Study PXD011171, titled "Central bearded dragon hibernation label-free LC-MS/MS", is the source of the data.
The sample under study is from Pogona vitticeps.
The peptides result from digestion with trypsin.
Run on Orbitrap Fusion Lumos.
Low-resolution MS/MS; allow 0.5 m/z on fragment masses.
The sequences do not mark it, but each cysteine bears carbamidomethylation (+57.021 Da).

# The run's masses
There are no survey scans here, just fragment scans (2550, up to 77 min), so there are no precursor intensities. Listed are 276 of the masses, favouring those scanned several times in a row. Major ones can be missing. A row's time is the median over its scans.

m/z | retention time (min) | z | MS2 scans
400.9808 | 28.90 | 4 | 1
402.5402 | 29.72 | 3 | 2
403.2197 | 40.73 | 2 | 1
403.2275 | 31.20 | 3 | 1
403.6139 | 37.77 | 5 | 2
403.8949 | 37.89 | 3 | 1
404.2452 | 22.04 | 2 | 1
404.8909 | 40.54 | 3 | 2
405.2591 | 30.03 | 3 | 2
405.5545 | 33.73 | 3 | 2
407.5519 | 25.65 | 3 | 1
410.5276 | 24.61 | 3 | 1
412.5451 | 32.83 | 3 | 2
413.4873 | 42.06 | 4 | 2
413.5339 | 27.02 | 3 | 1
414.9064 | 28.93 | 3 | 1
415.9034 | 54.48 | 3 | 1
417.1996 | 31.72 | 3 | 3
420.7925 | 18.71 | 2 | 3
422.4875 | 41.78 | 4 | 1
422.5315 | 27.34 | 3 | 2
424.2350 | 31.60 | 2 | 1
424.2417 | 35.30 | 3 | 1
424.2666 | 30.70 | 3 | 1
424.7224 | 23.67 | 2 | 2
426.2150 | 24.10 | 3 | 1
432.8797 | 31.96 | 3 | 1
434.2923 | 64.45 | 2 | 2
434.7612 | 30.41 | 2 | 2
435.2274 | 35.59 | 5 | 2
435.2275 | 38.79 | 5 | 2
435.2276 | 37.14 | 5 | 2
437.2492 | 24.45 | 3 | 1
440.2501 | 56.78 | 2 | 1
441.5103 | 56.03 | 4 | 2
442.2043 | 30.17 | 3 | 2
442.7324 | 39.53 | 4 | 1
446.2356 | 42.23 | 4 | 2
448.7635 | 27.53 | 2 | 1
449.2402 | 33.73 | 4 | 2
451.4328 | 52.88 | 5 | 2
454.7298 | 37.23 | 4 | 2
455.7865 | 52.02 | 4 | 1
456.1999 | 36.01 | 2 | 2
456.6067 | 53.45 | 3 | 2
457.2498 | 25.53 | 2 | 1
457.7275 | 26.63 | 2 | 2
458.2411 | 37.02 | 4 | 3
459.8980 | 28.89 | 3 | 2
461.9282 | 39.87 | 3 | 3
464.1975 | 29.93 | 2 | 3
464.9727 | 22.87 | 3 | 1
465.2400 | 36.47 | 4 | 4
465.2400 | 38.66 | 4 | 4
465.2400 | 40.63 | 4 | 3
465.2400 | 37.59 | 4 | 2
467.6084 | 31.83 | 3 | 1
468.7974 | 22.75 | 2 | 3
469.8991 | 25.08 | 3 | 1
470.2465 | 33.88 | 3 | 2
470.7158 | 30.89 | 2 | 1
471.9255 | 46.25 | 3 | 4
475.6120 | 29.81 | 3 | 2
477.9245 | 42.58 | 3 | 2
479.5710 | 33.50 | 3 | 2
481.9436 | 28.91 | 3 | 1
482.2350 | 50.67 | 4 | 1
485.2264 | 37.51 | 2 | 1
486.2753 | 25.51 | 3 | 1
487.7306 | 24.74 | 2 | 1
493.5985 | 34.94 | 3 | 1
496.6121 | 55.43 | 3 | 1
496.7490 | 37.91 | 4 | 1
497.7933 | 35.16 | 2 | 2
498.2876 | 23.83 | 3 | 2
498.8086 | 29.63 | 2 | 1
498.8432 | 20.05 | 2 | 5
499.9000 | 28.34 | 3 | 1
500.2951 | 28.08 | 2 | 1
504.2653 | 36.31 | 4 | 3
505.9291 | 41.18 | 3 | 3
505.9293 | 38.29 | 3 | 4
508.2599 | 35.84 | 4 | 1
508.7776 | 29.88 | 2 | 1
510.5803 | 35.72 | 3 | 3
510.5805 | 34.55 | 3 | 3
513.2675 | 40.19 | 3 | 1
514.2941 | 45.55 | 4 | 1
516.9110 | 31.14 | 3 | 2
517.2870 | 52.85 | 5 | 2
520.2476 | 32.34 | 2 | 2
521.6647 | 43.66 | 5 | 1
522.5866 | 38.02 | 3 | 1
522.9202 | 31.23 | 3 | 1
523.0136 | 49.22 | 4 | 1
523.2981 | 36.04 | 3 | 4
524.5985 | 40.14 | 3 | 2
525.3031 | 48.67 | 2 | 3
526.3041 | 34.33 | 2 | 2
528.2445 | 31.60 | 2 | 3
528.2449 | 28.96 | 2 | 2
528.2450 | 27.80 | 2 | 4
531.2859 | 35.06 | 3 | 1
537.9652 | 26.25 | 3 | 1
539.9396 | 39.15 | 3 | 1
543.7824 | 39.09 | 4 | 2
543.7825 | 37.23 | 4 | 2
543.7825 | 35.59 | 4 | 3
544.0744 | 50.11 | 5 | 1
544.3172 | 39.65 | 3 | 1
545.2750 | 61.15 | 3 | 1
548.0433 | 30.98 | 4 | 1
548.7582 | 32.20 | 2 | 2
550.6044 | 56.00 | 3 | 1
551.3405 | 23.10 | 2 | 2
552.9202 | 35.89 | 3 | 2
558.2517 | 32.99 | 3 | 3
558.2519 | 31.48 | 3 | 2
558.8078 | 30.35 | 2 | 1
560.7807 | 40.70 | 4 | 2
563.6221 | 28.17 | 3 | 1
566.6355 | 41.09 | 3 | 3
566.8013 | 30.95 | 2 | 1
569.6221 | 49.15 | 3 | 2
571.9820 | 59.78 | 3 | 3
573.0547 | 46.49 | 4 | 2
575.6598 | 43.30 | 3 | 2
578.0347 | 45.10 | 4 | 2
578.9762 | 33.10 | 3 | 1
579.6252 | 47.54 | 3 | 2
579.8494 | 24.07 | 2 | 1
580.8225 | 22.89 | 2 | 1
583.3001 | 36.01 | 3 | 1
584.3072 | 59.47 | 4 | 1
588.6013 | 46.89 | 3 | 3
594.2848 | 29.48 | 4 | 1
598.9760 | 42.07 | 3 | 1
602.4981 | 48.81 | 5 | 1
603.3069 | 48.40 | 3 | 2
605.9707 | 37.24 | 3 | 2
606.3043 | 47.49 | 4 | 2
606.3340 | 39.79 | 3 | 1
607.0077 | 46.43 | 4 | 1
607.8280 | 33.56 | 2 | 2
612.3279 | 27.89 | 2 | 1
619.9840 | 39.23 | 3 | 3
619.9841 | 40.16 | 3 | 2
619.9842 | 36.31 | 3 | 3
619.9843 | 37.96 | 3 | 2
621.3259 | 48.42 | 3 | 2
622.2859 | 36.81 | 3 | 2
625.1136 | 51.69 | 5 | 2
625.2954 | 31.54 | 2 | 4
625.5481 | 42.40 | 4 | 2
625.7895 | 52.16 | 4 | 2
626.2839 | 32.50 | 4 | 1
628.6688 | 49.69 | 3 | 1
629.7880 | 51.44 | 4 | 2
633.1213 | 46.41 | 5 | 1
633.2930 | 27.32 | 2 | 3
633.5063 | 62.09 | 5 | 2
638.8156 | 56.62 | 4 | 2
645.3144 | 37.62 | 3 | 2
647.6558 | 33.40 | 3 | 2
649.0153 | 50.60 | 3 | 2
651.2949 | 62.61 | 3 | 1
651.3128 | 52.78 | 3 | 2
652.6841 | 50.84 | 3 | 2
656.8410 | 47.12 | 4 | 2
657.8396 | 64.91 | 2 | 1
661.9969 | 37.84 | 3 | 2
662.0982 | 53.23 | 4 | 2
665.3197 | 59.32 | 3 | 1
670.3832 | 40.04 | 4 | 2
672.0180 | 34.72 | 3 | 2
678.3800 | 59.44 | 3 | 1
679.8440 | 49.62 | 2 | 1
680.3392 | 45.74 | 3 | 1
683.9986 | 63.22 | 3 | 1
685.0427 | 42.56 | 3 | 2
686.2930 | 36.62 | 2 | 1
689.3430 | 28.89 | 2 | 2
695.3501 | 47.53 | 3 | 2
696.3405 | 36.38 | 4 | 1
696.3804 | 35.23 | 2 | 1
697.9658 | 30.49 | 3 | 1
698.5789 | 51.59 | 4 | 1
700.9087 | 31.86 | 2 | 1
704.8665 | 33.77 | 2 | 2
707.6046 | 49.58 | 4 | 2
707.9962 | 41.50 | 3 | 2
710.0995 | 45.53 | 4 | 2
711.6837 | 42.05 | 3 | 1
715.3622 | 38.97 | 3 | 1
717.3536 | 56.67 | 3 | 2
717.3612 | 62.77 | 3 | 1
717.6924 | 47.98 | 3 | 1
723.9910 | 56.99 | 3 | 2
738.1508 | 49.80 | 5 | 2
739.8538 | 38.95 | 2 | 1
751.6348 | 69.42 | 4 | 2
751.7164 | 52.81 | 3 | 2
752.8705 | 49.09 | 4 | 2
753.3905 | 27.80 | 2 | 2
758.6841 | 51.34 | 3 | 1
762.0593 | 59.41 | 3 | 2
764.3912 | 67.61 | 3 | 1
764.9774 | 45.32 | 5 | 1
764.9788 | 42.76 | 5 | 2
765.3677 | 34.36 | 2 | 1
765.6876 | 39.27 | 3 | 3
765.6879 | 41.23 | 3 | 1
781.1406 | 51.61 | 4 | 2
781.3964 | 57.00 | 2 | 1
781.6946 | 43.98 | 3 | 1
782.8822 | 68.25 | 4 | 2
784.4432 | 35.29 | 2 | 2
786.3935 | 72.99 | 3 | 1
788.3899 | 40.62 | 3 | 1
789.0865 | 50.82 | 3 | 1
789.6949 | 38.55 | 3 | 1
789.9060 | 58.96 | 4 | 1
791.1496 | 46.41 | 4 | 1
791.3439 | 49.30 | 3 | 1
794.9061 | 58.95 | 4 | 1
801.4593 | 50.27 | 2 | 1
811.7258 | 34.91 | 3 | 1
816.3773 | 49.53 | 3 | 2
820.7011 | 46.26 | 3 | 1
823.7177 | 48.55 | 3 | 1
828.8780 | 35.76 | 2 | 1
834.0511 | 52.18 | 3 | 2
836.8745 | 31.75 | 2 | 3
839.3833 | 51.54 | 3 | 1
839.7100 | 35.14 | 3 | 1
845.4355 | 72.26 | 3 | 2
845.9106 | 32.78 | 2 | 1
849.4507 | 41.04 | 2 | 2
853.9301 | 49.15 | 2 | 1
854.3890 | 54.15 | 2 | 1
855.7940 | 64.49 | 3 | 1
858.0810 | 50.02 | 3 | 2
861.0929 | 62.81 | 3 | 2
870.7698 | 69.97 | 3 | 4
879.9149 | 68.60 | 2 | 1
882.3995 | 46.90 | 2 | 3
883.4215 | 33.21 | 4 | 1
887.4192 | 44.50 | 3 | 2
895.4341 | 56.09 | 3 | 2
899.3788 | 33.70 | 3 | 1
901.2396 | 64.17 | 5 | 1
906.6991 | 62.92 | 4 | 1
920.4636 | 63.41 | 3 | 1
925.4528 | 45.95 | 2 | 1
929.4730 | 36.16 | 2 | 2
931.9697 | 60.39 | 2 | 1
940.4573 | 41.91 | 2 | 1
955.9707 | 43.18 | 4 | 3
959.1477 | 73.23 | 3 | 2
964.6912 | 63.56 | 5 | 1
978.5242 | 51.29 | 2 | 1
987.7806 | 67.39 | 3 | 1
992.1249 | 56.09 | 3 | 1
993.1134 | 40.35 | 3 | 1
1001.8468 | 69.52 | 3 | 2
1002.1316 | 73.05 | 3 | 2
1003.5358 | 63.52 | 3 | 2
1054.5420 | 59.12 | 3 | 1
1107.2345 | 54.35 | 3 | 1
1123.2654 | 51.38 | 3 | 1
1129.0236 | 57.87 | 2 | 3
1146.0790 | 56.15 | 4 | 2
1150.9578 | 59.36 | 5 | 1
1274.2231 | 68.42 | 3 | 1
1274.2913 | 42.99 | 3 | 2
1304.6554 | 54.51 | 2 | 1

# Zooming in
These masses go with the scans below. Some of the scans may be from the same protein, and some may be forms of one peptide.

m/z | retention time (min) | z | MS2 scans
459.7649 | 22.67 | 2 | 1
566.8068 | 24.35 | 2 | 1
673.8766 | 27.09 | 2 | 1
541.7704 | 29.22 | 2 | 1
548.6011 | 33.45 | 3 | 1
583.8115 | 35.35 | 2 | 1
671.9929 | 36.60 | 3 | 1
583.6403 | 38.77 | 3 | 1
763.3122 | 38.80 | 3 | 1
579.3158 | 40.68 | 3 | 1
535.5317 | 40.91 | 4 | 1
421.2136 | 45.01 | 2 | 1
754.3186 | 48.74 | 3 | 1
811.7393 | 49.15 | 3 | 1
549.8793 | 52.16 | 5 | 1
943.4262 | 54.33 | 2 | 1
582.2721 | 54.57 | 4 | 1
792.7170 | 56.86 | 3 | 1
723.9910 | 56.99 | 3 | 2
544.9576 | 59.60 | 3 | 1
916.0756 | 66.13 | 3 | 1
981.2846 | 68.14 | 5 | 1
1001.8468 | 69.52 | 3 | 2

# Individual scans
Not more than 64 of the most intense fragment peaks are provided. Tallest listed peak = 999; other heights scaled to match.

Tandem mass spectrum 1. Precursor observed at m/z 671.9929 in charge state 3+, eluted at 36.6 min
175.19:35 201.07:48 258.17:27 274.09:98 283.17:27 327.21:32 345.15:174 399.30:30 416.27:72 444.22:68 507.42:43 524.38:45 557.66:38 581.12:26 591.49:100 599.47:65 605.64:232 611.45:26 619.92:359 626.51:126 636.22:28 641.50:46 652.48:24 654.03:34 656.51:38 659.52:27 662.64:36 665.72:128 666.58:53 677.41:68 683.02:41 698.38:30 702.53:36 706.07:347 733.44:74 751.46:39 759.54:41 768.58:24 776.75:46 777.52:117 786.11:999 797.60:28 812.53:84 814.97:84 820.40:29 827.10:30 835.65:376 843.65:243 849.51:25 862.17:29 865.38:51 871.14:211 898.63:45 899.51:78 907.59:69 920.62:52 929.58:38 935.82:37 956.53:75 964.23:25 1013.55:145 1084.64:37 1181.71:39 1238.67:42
Peptide call: unknown

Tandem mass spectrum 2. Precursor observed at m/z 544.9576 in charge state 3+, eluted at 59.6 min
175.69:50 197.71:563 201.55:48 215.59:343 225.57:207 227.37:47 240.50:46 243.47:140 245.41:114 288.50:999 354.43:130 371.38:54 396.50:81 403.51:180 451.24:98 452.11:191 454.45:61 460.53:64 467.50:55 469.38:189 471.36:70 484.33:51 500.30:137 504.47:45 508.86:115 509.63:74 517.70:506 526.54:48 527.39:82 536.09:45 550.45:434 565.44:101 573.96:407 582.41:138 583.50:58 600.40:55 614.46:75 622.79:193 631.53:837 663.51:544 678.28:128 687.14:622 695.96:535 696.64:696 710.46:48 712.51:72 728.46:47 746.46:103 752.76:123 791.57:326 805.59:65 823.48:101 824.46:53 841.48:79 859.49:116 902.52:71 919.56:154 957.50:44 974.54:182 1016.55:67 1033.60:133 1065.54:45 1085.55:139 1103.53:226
Peptide call: ELEDLNQKLFDLR, low, 50%; else EIEDLNQKIFDLR, low, 50%
Matched peaks, assuming the first: 288.50: y2, 403.51: y3, 550.45: y4, 663.51: y5, 791.57: y6, 396.50: y6++, 919.56: y7, 460.53: y7++, 1033.60: y8, 517.70: y8++, 573.96: y9++, 631.53: y10++, 695.96: y11++, 752.76: y12++, 243.47: b2, 600.40: b5, 687.14: y11-H2O++, 354.43: b3-H2O, 469.38: b4-H2O, 582.41: b5-H2O, 583.50: b5-H2O 13C

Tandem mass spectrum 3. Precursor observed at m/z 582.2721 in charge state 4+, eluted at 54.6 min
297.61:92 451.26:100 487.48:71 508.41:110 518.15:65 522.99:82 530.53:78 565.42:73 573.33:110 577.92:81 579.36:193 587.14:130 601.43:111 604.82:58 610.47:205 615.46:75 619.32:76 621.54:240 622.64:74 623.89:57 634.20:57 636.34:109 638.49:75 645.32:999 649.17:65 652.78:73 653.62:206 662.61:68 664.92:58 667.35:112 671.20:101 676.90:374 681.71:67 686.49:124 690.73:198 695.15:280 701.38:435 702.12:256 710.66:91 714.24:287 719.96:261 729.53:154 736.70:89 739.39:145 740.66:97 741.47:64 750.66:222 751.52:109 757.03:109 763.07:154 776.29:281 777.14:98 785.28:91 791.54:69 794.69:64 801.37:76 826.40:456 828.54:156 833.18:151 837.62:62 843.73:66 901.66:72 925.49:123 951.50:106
Peptide call: RVDDGSRLCNDLVSCFQER, very high, 99%
Matched peaks: 579.36: y4, 739.39: y5, 826.40: y6, 925.49: y7, 714.24: y11++, 530.53: b9++, 701.38: b12++, 794.69: b14++

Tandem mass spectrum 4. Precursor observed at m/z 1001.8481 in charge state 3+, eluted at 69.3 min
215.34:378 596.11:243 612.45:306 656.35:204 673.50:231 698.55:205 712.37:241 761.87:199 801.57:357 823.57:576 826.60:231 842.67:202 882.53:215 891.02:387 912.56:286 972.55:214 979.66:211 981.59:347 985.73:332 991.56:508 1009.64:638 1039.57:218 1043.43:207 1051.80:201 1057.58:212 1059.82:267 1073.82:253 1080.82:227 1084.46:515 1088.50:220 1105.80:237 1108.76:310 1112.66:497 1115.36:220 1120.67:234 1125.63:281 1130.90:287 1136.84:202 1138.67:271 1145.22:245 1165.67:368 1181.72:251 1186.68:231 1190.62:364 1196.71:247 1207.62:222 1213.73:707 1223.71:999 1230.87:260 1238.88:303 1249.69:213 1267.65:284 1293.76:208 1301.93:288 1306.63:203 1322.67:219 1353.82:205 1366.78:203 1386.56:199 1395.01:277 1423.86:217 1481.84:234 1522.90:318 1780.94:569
Peptide call: KMVQWKPWEPLVEEPPADQWKWPV, very high, 99%
Matched peaks: 215.34: y2, 1223.71: y10, 612.45: y10++, 1481.84: y12, 673.50: b5, 801.57: b6, 1213.73: b9, 1423.86: b11, 712.37: b11++, 1522.90: b12, 761.87: b12++, 826.60: b13++, 1780.94: b14, 891.02: b14++, 1145.22: b19++, 1196.71: b9-NH3

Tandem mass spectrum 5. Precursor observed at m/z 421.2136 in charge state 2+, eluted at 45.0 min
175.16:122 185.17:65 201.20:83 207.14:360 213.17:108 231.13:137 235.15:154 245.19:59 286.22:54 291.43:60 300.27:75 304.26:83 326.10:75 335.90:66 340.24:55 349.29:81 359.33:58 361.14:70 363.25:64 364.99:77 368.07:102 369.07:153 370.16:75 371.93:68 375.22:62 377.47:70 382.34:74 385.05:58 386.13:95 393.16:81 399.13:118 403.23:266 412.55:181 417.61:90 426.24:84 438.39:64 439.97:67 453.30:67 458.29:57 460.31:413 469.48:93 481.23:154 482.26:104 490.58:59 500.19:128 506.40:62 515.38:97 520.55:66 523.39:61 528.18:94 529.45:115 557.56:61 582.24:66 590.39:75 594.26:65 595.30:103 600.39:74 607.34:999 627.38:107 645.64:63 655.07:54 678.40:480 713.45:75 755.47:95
Peptide call: YAFGVER, high, 90%
Matched peaks: 175.16: y1, 304.26: y2, 403.23: y3, 460.31: y4, 607.34: y5, 678.40: y6, 235.15: b2, 382.34: b3, 286.22: y2-H2O, 590.39: y5-NH3, 207.14: a2

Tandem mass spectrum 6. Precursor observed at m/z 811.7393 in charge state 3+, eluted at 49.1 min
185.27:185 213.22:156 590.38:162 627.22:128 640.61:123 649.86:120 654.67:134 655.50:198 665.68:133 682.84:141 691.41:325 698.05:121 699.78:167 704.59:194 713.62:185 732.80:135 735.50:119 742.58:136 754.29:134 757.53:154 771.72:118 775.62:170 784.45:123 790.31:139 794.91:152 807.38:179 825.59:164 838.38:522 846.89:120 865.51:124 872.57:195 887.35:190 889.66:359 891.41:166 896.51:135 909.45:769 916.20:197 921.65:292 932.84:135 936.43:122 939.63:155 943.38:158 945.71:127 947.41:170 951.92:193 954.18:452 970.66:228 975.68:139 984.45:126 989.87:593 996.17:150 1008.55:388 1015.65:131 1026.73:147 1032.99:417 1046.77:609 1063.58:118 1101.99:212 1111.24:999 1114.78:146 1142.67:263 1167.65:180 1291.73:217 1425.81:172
Peptide call: VLENAEGARTTPSVVAFTNDGER, very high, 99%
Matched peaks: 590.38: y5, 691.41: y6, 838.38: y7, 909.45: y8, 1008.55: y9, 1291.73: y12, 825.59: y15++, 889.66: y17++, 954.18: y18++, 989.87: y19++, 1046.77: y20++, 1111.24: y21++, 1167.65: y22++, 213.22: b2, 784.45: b8, 1142.67: b11, 1425.81: b14, 713.62: b14++, 704.59: b14-H2O++, 970.66: b19-H2O++, 185.27: a2

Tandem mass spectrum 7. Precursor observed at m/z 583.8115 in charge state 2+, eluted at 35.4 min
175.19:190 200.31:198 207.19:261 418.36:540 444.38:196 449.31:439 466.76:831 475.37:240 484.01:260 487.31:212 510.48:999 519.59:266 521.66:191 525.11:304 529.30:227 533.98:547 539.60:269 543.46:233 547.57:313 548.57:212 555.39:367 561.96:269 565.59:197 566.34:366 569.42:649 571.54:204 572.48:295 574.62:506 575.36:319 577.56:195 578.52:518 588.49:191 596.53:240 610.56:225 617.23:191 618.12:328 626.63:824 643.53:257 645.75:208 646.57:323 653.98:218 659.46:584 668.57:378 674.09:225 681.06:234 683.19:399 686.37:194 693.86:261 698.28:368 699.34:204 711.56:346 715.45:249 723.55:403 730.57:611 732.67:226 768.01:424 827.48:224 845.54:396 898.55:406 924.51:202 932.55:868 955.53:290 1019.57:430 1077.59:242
Peptide call: FSSDASKVVAR, very high, 99%
Matched peaks: 175.19: y1, 444.38: y4, 572.48: y5, 659.46: y6, 730.57: y7, 845.54: y8, 932.55: y9, 466.76: y9++, 1019.57: y10, 510.48: y10++, 827.48: y8-H2O, 207.19: a2, 574.62: parent-H2O++

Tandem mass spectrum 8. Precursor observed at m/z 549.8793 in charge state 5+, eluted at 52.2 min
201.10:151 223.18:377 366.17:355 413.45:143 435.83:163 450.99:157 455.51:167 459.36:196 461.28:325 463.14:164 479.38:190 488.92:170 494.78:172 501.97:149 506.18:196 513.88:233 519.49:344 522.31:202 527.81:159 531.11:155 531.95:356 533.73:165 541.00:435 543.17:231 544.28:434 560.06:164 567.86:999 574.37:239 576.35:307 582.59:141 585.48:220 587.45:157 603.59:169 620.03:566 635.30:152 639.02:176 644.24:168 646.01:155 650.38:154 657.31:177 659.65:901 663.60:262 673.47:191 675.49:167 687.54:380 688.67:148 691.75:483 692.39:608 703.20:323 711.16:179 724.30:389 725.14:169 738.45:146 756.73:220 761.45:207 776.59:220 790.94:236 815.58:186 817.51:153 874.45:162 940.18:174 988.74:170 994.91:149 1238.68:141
Peptide call: SYDIPPPPMDEKHPYYQIISKAR, very high, 99%
Matched peaks: 461.28: y4, 574.37: y5, 687.54: y6, 815.58: y7, 1238.68: y10, 620.03: y10++, 874.45: y14++, 940.18: y15++, 988.74: y16++, 659.65: y16+++, 691.75: y17+++, 724.30: y18+++, 366.17: b3, 479.38: b4, 576.35: b5, 673.47: b6, 223.18: a2

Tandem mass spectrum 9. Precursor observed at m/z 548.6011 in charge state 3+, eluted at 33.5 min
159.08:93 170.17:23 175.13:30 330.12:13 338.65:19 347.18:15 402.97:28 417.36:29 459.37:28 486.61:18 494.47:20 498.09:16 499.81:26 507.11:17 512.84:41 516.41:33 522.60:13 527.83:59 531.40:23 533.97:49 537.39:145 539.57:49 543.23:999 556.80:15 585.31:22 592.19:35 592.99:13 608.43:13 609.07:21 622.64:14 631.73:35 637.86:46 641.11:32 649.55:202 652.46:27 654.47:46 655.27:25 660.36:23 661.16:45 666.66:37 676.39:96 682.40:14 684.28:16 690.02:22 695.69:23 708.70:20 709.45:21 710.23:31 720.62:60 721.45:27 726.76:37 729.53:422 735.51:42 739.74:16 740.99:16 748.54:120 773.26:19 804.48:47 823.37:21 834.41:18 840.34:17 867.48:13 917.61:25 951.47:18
Peptide call: WCNEHLKCVNKR, very high, 99%
Matched peaks: 175.13: y1, 417.36: y3, 516.41: y4, 676.39: y5, 804.48: y6, 402.97: y6++, 917.61: y7, 459.37: y7++, 527.83: y8++, 649.55: y10++, 729.53: y11++, 735.51: b11++, 710.23: b5-NH3, 159.08: immonium W

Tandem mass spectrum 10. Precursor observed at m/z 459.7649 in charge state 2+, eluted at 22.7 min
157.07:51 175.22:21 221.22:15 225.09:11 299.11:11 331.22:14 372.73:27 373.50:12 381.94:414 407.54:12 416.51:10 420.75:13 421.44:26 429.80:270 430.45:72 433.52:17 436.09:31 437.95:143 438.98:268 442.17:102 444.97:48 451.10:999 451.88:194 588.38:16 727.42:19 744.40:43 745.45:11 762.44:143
Peptide call: RSSLGSRR, moderate, 65%; else SSGSIRRR, very low, 5%
Matched peaks, assuming the first: 175.22: y1, 762.44: y7, 381.94: y7++, 157.07: y1-H2O, 451.10: parent-H2O++

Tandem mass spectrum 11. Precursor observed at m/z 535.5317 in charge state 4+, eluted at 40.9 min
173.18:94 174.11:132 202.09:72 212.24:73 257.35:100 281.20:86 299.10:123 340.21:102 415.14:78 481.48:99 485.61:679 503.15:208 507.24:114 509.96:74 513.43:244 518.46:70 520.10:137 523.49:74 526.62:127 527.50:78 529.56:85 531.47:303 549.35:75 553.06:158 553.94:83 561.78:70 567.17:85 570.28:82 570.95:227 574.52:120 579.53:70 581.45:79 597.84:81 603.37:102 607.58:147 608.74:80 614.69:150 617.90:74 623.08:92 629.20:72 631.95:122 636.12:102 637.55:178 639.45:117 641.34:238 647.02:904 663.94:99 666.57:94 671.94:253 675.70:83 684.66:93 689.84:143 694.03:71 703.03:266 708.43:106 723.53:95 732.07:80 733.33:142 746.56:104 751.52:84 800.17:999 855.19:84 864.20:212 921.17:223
Peptide call: NSPNQPQVRDGNVGYPKLR, very high, 99%
Matched peaks: 513.43: y4, 257.35: y4++, 733.33: y6, 751.52: y13++, 800.17: y14++, 864.20: y15++, 921.17: y16++, 647.02: y17+++, 202.09: b2, 299.10: b3, 281.20: b3-H2O, 174.11: a2

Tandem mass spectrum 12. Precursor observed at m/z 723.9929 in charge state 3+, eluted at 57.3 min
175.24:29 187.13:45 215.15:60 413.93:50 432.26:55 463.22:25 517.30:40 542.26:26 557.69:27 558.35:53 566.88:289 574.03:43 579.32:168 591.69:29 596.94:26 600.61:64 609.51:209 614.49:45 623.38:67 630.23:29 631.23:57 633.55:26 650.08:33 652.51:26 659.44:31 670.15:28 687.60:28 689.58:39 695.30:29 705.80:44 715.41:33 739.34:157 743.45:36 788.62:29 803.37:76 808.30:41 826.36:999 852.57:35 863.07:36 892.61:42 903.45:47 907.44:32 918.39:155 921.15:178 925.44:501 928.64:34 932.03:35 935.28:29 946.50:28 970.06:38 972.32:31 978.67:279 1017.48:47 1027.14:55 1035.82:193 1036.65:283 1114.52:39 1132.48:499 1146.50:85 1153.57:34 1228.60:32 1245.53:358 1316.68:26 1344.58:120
Relative to scan 3, the neutral mass is about 156.10 Da lighter. Recurring here: that scan's y4, y5, y6 and y7. Shifted by that mass, divided by the ion's charge: that scan's b12++ to 623.38 (b11++ here).
Peptide call: VDDGSRLCNDLVSCFQER, very high, 99%
Matched peaks: 175.24: y1, 432.26: y3, 579.32: y4, 739.34: y5, 826.36: y6, 925.44: y7, 463.22: y7++, 1153.57: y9, 892.61: y14++, 921.15: y15++, 978.67: y16++, 1035.82: y17++, 215.15: b2, 630.23: b6, 743.45: b7, 903.45: b8, 1017.48: b9, 1132.48: b10, 566.88: b10++, 1245.53: b11, 623.38: b11++, 1344.58: b12, 808.30: y6-H2O, 907.44: y7-H2O, 1114.52: b10-H2O, 187.13: a2, 715.41: a7

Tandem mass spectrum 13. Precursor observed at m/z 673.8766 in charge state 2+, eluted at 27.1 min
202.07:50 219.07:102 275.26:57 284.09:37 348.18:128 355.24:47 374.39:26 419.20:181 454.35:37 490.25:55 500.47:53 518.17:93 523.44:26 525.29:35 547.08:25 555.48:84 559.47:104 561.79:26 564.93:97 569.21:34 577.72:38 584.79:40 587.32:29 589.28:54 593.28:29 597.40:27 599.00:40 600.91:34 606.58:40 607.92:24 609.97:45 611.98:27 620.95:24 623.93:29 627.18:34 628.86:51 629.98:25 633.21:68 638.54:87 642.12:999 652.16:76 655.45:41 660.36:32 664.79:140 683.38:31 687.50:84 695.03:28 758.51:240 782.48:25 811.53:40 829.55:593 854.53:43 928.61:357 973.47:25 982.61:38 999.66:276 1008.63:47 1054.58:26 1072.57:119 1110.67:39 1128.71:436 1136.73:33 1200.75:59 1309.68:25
Peptide call: AM[Oxidation]EAVAAQGKVKK, very high, 99%
Matched peaks: 275.26: y2, 374.39: y3, 559.47: y5, 687.50: y6, 758.51: y7, 829.55: y8, 928.61: y9, 999.66: y10, 1128.71: y11, 564.93: y11++, 638.54: y12++, 219.07: b2, 348.18: b3, 419.20: b4, 518.17: b5, 589.28: b6, 660.36: b7, 973.47: b10, 1072.57: b11, 1200.75: b12, 811.53: y8-H2O, 982.61: y10-NH3, 1110.67: y11-H2O, 1054.58: b11-H2O, 490.25: a5, 664.79: parent-H2O++

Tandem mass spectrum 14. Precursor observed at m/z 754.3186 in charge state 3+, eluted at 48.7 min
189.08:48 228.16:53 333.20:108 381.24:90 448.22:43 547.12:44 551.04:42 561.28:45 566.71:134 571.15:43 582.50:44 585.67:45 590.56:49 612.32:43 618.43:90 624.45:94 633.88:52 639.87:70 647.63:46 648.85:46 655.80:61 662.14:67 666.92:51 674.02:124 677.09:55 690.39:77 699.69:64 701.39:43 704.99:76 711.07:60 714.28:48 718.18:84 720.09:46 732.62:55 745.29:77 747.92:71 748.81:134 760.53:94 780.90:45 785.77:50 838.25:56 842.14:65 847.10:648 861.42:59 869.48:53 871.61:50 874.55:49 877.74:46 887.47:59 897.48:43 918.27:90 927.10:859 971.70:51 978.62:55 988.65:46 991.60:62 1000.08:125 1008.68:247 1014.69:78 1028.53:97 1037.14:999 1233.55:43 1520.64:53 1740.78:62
Peptide call: STGYCWCVDRDGNEIDGTR, very high, 99%
Matched peaks: 333.20: y3, 448.22: y4, 561.28: y5, 690.39: y6, 861.42: y8, 566.71: y10++, 624.45: y11++, 674.02: y12++, 847.10: y14++, 927.10: y15++, 618.43: y15+++, 1008.68: y16++, 1037.14: y17++, 189.08: b2, 228.16: b3-H2O, 897.48: b7-H2O, 381.24: a4, 918.27: y15-H2O++ or y15-NH3++

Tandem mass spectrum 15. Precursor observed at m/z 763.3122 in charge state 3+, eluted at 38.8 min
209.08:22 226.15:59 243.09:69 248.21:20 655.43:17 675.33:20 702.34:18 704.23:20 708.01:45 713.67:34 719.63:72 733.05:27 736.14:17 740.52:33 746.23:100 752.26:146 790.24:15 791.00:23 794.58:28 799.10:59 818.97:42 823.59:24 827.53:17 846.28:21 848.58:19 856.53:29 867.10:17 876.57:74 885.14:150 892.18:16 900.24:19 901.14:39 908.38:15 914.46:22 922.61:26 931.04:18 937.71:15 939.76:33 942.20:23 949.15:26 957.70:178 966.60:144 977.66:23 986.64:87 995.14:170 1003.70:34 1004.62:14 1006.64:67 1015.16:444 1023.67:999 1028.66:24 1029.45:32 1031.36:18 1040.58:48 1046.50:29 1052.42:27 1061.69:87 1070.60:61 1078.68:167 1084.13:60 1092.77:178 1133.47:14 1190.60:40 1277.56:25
Peptide call: NQGGYGDRYSGSSYRDNYDN, very high, 99%
Matched peaks: 1046.50: y8, 1190.60: y10, 1277.56: y11, 799.10: y13++, 856.53: y14++, 885.14: y15++, 966.60: y16++, 995.14: y17++, 1023.67: y18++, 243.09: b2, 1029.45: y8-NH3, 226.15: b2-NH3, 957.70: y16-H2O++ or y16-NH3++, 1078.68: b19++ or y19-H2O++

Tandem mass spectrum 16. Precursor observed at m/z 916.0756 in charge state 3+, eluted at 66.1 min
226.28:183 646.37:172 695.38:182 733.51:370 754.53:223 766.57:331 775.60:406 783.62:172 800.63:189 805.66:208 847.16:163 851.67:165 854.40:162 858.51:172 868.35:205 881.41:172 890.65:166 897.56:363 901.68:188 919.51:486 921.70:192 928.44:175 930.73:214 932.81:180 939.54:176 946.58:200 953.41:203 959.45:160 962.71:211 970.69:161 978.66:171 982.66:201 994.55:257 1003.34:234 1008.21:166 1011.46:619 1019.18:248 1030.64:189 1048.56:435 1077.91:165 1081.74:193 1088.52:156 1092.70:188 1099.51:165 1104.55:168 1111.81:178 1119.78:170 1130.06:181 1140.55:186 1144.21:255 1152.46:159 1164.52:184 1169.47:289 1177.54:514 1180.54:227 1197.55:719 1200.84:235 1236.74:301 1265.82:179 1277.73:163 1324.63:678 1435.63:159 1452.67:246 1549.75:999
Peptide call: NTHGPGMAMNWPQFEEWSLETQR, very high, 99%
Matched peaks: 646.37: y5, 733.51: y6, 919.51: y7, 1048.56: y8, 1177.54: y9, 1324.63: y10, 1452.67: y11, 1549.75: y12, 775.60: y12++, 868.35: y13++, 695.38: b7, 897.56: b9, 1011.46: b10, 1030.64: y8-H2O, 1180.54: b11-NH3, 1277.73: b22-H2O++, 766.57: y12-H2O++ or b8, 1197.55: b11 or y20++

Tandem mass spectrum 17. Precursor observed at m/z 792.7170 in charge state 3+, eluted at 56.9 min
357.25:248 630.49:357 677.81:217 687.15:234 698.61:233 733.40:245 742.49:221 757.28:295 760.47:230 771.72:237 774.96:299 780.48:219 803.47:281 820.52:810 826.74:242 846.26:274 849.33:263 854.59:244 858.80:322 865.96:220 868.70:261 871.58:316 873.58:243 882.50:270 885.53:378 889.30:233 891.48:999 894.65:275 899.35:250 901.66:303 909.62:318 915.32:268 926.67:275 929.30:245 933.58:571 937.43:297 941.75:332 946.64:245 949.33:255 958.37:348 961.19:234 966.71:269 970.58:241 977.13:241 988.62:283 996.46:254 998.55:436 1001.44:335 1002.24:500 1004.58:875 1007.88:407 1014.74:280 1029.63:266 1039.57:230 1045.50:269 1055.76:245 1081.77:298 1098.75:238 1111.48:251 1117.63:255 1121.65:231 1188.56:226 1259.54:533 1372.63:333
Peptide call: ITCPPEKDSCAIIASEMLGQR, very high, 99%
Matched peaks: 733.40: y6, 820.52: y7, 891.48: y8, 1004.58: y9, 1117.63: y10, 1001.44: y18++, 1081.77: y19++, 1188.56: b10, 1259.54: b11, 630.49: b11++, 1372.63: b12, 687.15: b12++, 803.47: y7-NH3, 357.25: b3-H2O, 677.81: b12-H2O++

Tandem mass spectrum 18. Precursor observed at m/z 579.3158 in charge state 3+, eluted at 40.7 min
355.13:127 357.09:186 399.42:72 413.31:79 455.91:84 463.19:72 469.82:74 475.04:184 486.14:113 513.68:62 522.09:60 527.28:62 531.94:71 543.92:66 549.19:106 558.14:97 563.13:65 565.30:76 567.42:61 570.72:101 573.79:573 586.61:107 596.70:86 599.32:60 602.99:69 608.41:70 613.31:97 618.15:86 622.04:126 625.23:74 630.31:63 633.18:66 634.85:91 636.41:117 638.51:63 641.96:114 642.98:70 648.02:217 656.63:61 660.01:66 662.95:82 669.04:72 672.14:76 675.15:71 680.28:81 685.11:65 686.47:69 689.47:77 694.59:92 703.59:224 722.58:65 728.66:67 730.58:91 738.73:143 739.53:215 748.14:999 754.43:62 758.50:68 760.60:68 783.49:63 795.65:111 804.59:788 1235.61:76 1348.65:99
Peptide call: KLSISRENQDAYAIK, very high, 99%
Matched peaks: 565.30: y5, 680.28: y6, 648.02: y11++, 748.14: y13++, 804.59: y14++, 586.61: b10++, 622.04: b11++, 703.59: b12++, 455.91: b8-H2O++, 694.59: b12-H2O++, 613.31: b11-NH3++ or b11-H2O++, 738.73: b13++ or y13-H2O++, 795.65: b14++ or y14-H2O++

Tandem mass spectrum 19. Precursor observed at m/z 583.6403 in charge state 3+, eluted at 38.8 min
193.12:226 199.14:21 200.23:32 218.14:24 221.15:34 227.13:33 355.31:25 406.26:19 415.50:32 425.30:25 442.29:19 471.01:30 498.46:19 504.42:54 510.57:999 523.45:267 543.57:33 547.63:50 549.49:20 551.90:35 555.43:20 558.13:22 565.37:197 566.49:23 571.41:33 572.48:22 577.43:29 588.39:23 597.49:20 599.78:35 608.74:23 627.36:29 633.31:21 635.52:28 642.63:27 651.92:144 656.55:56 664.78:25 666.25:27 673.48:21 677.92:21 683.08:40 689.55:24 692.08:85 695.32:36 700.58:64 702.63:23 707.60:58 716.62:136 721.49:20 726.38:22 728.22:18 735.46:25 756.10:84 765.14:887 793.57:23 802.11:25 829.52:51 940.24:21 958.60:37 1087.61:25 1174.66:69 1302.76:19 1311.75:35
Peptide call: GYPEKSEEEKQLLAK, very high, 99%
Matched peaks: 218.14: y2, 700.58: y6, 829.52: y7, 415.50: y7++, 958.60: y8, 1087.61: y9, 1174.66: y10, 1302.76: y11, 651.92: y11++, 716.62: y12++, 765.14: y13++, 510.57: y13+++, 221.15: b2, 802.11: b14++, 200.23: y2-H2O, 756.10: y13-H2O++, 193.12: a2

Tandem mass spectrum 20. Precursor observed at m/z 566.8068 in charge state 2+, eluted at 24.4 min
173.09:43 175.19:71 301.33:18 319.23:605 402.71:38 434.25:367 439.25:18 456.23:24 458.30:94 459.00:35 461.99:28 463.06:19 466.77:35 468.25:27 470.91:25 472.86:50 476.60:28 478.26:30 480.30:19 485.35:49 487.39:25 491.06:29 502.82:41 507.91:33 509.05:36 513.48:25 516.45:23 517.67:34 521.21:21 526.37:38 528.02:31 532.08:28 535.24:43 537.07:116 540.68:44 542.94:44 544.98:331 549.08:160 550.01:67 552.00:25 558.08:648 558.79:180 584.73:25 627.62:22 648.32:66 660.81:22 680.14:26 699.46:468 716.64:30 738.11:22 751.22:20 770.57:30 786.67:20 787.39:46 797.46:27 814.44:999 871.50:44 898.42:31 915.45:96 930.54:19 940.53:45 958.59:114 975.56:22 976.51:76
Peptide call: TVKRVDDGSR, very high, 99%
Matched peaks: 175.19: y1, 319.23: y3, 434.25: y4, 549.08: y5, 648.32: y6, 402.71: y7++, 466.77: y8++, 485.35: b4, 699.46: b6, 814.44: b7, 871.50: b8, 958.59: b9, 787.39: y7-NH3, 915.45: y8-NH3, 468.25: b4-NH3, 797.46: b7-NH3, 940.53: b9-H2O, 173.09: a2, 558.08: parent-H2O++, 558.79: parent-NH3++, 550.01: y5 13C

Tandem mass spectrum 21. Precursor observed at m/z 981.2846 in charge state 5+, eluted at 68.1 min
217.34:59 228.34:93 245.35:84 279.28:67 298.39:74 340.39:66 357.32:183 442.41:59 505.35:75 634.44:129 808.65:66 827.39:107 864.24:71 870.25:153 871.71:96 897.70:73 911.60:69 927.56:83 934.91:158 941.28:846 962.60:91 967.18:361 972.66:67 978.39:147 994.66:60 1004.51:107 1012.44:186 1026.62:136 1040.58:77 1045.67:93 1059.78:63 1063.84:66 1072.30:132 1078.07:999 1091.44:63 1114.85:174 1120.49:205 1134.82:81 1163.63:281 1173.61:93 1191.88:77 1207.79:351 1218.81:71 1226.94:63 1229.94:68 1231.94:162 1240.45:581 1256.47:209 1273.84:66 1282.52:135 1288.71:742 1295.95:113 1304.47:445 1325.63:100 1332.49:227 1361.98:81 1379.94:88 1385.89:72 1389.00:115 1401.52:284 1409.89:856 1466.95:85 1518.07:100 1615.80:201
Peptide call: LNEIDYYEPFMEEPVTIPDKPNSEEEIVQFLEEHRRPTLR, high, 90%
Matched peaks: 897.70: y14++, 1026.62: y16++, 1134.82: y18++, 1191.88: y19++, 1240.45: y20++, 827.39: y20+++, 1304.47: y21++, 1409.89: y23++, 1466.95: y24++, 978.39: y24+++, 1615.80: y27++, 1163.63: y29+++, 1385.89: y34+++, 228.34: b2, 357.32: b3, 911.60: b7, 1040.58: b8, 442.41: a4, 1120.49: b9-NH3 or y28+++, 1288.71: y32+++ or y10-H2O, 1361.98: y22++ or b23++

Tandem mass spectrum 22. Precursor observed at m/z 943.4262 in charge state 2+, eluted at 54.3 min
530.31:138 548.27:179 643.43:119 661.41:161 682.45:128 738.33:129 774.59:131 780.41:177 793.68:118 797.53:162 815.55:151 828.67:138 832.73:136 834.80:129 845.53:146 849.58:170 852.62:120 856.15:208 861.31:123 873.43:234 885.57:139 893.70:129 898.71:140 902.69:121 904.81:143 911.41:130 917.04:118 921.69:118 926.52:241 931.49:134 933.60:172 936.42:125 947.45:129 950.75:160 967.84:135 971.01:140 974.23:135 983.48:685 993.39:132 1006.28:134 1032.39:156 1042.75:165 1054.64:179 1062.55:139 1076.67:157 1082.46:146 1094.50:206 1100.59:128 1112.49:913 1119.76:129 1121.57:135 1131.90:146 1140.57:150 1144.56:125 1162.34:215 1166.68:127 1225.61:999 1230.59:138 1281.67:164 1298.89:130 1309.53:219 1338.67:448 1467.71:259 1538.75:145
Peptide call: MSEAEIIEGEDSAYSVR, very high, 99%
Matched peaks: 682.45: y6, 797.53: y7, 926.52: y8, 983.48: y9, 1112.49: y10, 1225.61: y11, 1338.67: y12, 1467.71: y13, 1538.75: y14, 548.27: b5, 661.41: b6, 780.41: y7-NH3, 1094.50: y10-H2O, 530.31: b5-H2O

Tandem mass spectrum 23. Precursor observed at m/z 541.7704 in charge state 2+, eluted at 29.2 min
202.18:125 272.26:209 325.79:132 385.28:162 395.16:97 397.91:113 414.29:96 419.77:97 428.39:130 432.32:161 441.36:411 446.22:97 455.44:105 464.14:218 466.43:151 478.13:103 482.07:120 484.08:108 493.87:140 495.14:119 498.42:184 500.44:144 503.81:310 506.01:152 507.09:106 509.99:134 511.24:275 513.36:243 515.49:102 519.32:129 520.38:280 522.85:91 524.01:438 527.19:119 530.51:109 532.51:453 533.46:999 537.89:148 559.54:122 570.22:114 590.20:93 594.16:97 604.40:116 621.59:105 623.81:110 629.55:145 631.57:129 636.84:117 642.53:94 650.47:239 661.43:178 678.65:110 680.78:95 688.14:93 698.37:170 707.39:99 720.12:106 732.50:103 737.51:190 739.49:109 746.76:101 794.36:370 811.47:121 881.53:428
Peptide call: SNSGSHQLPR, very high, 99%
Matched peaks: 272.26: y2, 385.28: y3, 513.36: y4, 650.47: y5, 325.79: y5++, 737.51: y6, 794.36: y7, 881.53: y8, 441.36: y8++, 498.42: y9++, 202.18: b2, 570.22: b6, 698.37: b7, 811.47: b8, 532.51: parent-H2O++

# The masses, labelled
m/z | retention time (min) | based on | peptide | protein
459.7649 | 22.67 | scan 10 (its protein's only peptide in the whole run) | RSSLGSRR (uncertain) | ZNF704, if the peptide is right (rests on one peptide)
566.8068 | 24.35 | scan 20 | TVKRVDDGSR | PACSIN3
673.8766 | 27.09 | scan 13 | AM[Oxidation]EAVAAQGKVKK | PGAM2
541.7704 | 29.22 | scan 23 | SNSGSHQLPR | BAG3
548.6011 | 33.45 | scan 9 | WCNEHLKCVNKR | FLNC
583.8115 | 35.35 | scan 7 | FSSDASKVVAR | FLNC
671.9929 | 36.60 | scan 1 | not assigned | -
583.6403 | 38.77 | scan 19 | GYPEKSEEEKQLLAK | CACNA1S
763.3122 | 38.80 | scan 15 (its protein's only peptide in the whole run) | NQGGYGDRYSGSSYRDNYDN | Cold-inducible RNA-binding protein-like (A0A6J0U042) (rests on one peptide)
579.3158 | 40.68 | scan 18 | KLSISRENQDAYAIK | ACAT1
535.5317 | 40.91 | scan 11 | NSPNQPQVRDGNVGYPKLR | BAG3
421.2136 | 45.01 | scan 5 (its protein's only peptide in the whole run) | YAFGVER | NDUFA2 (rests on one peptide)
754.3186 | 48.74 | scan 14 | STGYCWCVDRDGNEIDGTR | NID1
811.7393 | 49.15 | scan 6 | VLENAEGARTTPSVVAFTNDGER | HSPA9
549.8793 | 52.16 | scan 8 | SYDIPPPPMDEKHPYYQIISKAR | PGAM2
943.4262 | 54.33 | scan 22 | MSEAEIIEGEDSAYSVR | FLNC
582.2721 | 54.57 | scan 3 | RVDDGSRLCNDLVSCFQER | PACSIN3
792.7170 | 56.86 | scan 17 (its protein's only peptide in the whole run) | ITCPPEKDSCAIIASEMLGQR | Phospholipase A2 inhibitor and Ly6/PLAUR domain-containing protein-like (A0A6J0VCU1) (rests on one peptide)
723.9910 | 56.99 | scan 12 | VDDGSRLCNDLVSCFQER | PACSIN3
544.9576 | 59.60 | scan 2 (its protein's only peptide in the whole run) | ELEDLNQKLFDLR (I or L uncertain) | TNNI3 (rests on one peptide)
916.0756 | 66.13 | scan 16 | NTHGPGMAMNWPQFEEWSLETQR | PACSIN3
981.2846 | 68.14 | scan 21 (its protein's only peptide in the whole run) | LNEIDYYEPFMEEPVTIPDKPNSEEEIVQFLEEHRRPTLR | CASQ1 (rests on one peptide)
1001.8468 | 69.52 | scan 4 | KMVQWKPWEPLVEEPPADQWKWPV | NDUFA5

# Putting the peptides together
- Scans 3, 12, 16 and 20: 4 peptides of Protein kinase C and casein kinase substrate in neurons protein 3 isoform X1 (PACSIN3, A0ABM5F9P9). These scans cover residues 46-67 and 307-329 of its 478 residues.
- Scans 7, 9 and 22: 3 peptides of Filamin-C isoform X1 (FLNC, A0ABM5GLI9). These scans cover residues 48-59, 2265-2281 and 2639-2649 of its 2733 residues.
- Scans 8 and 13: 2 peptides of Phosphoglycerate mutase (PGAM2, A0A6J0UGJ9). These scans cover residues 118-140 and 242-254 of its 254 residues.
- Scans 11 and 23: 2 peptides of BAG family molecular chaperone regulator 3 (BAG3, A0A6J0T4C0). These scans cover residues 72-90 and 200-209 of its 558 residues.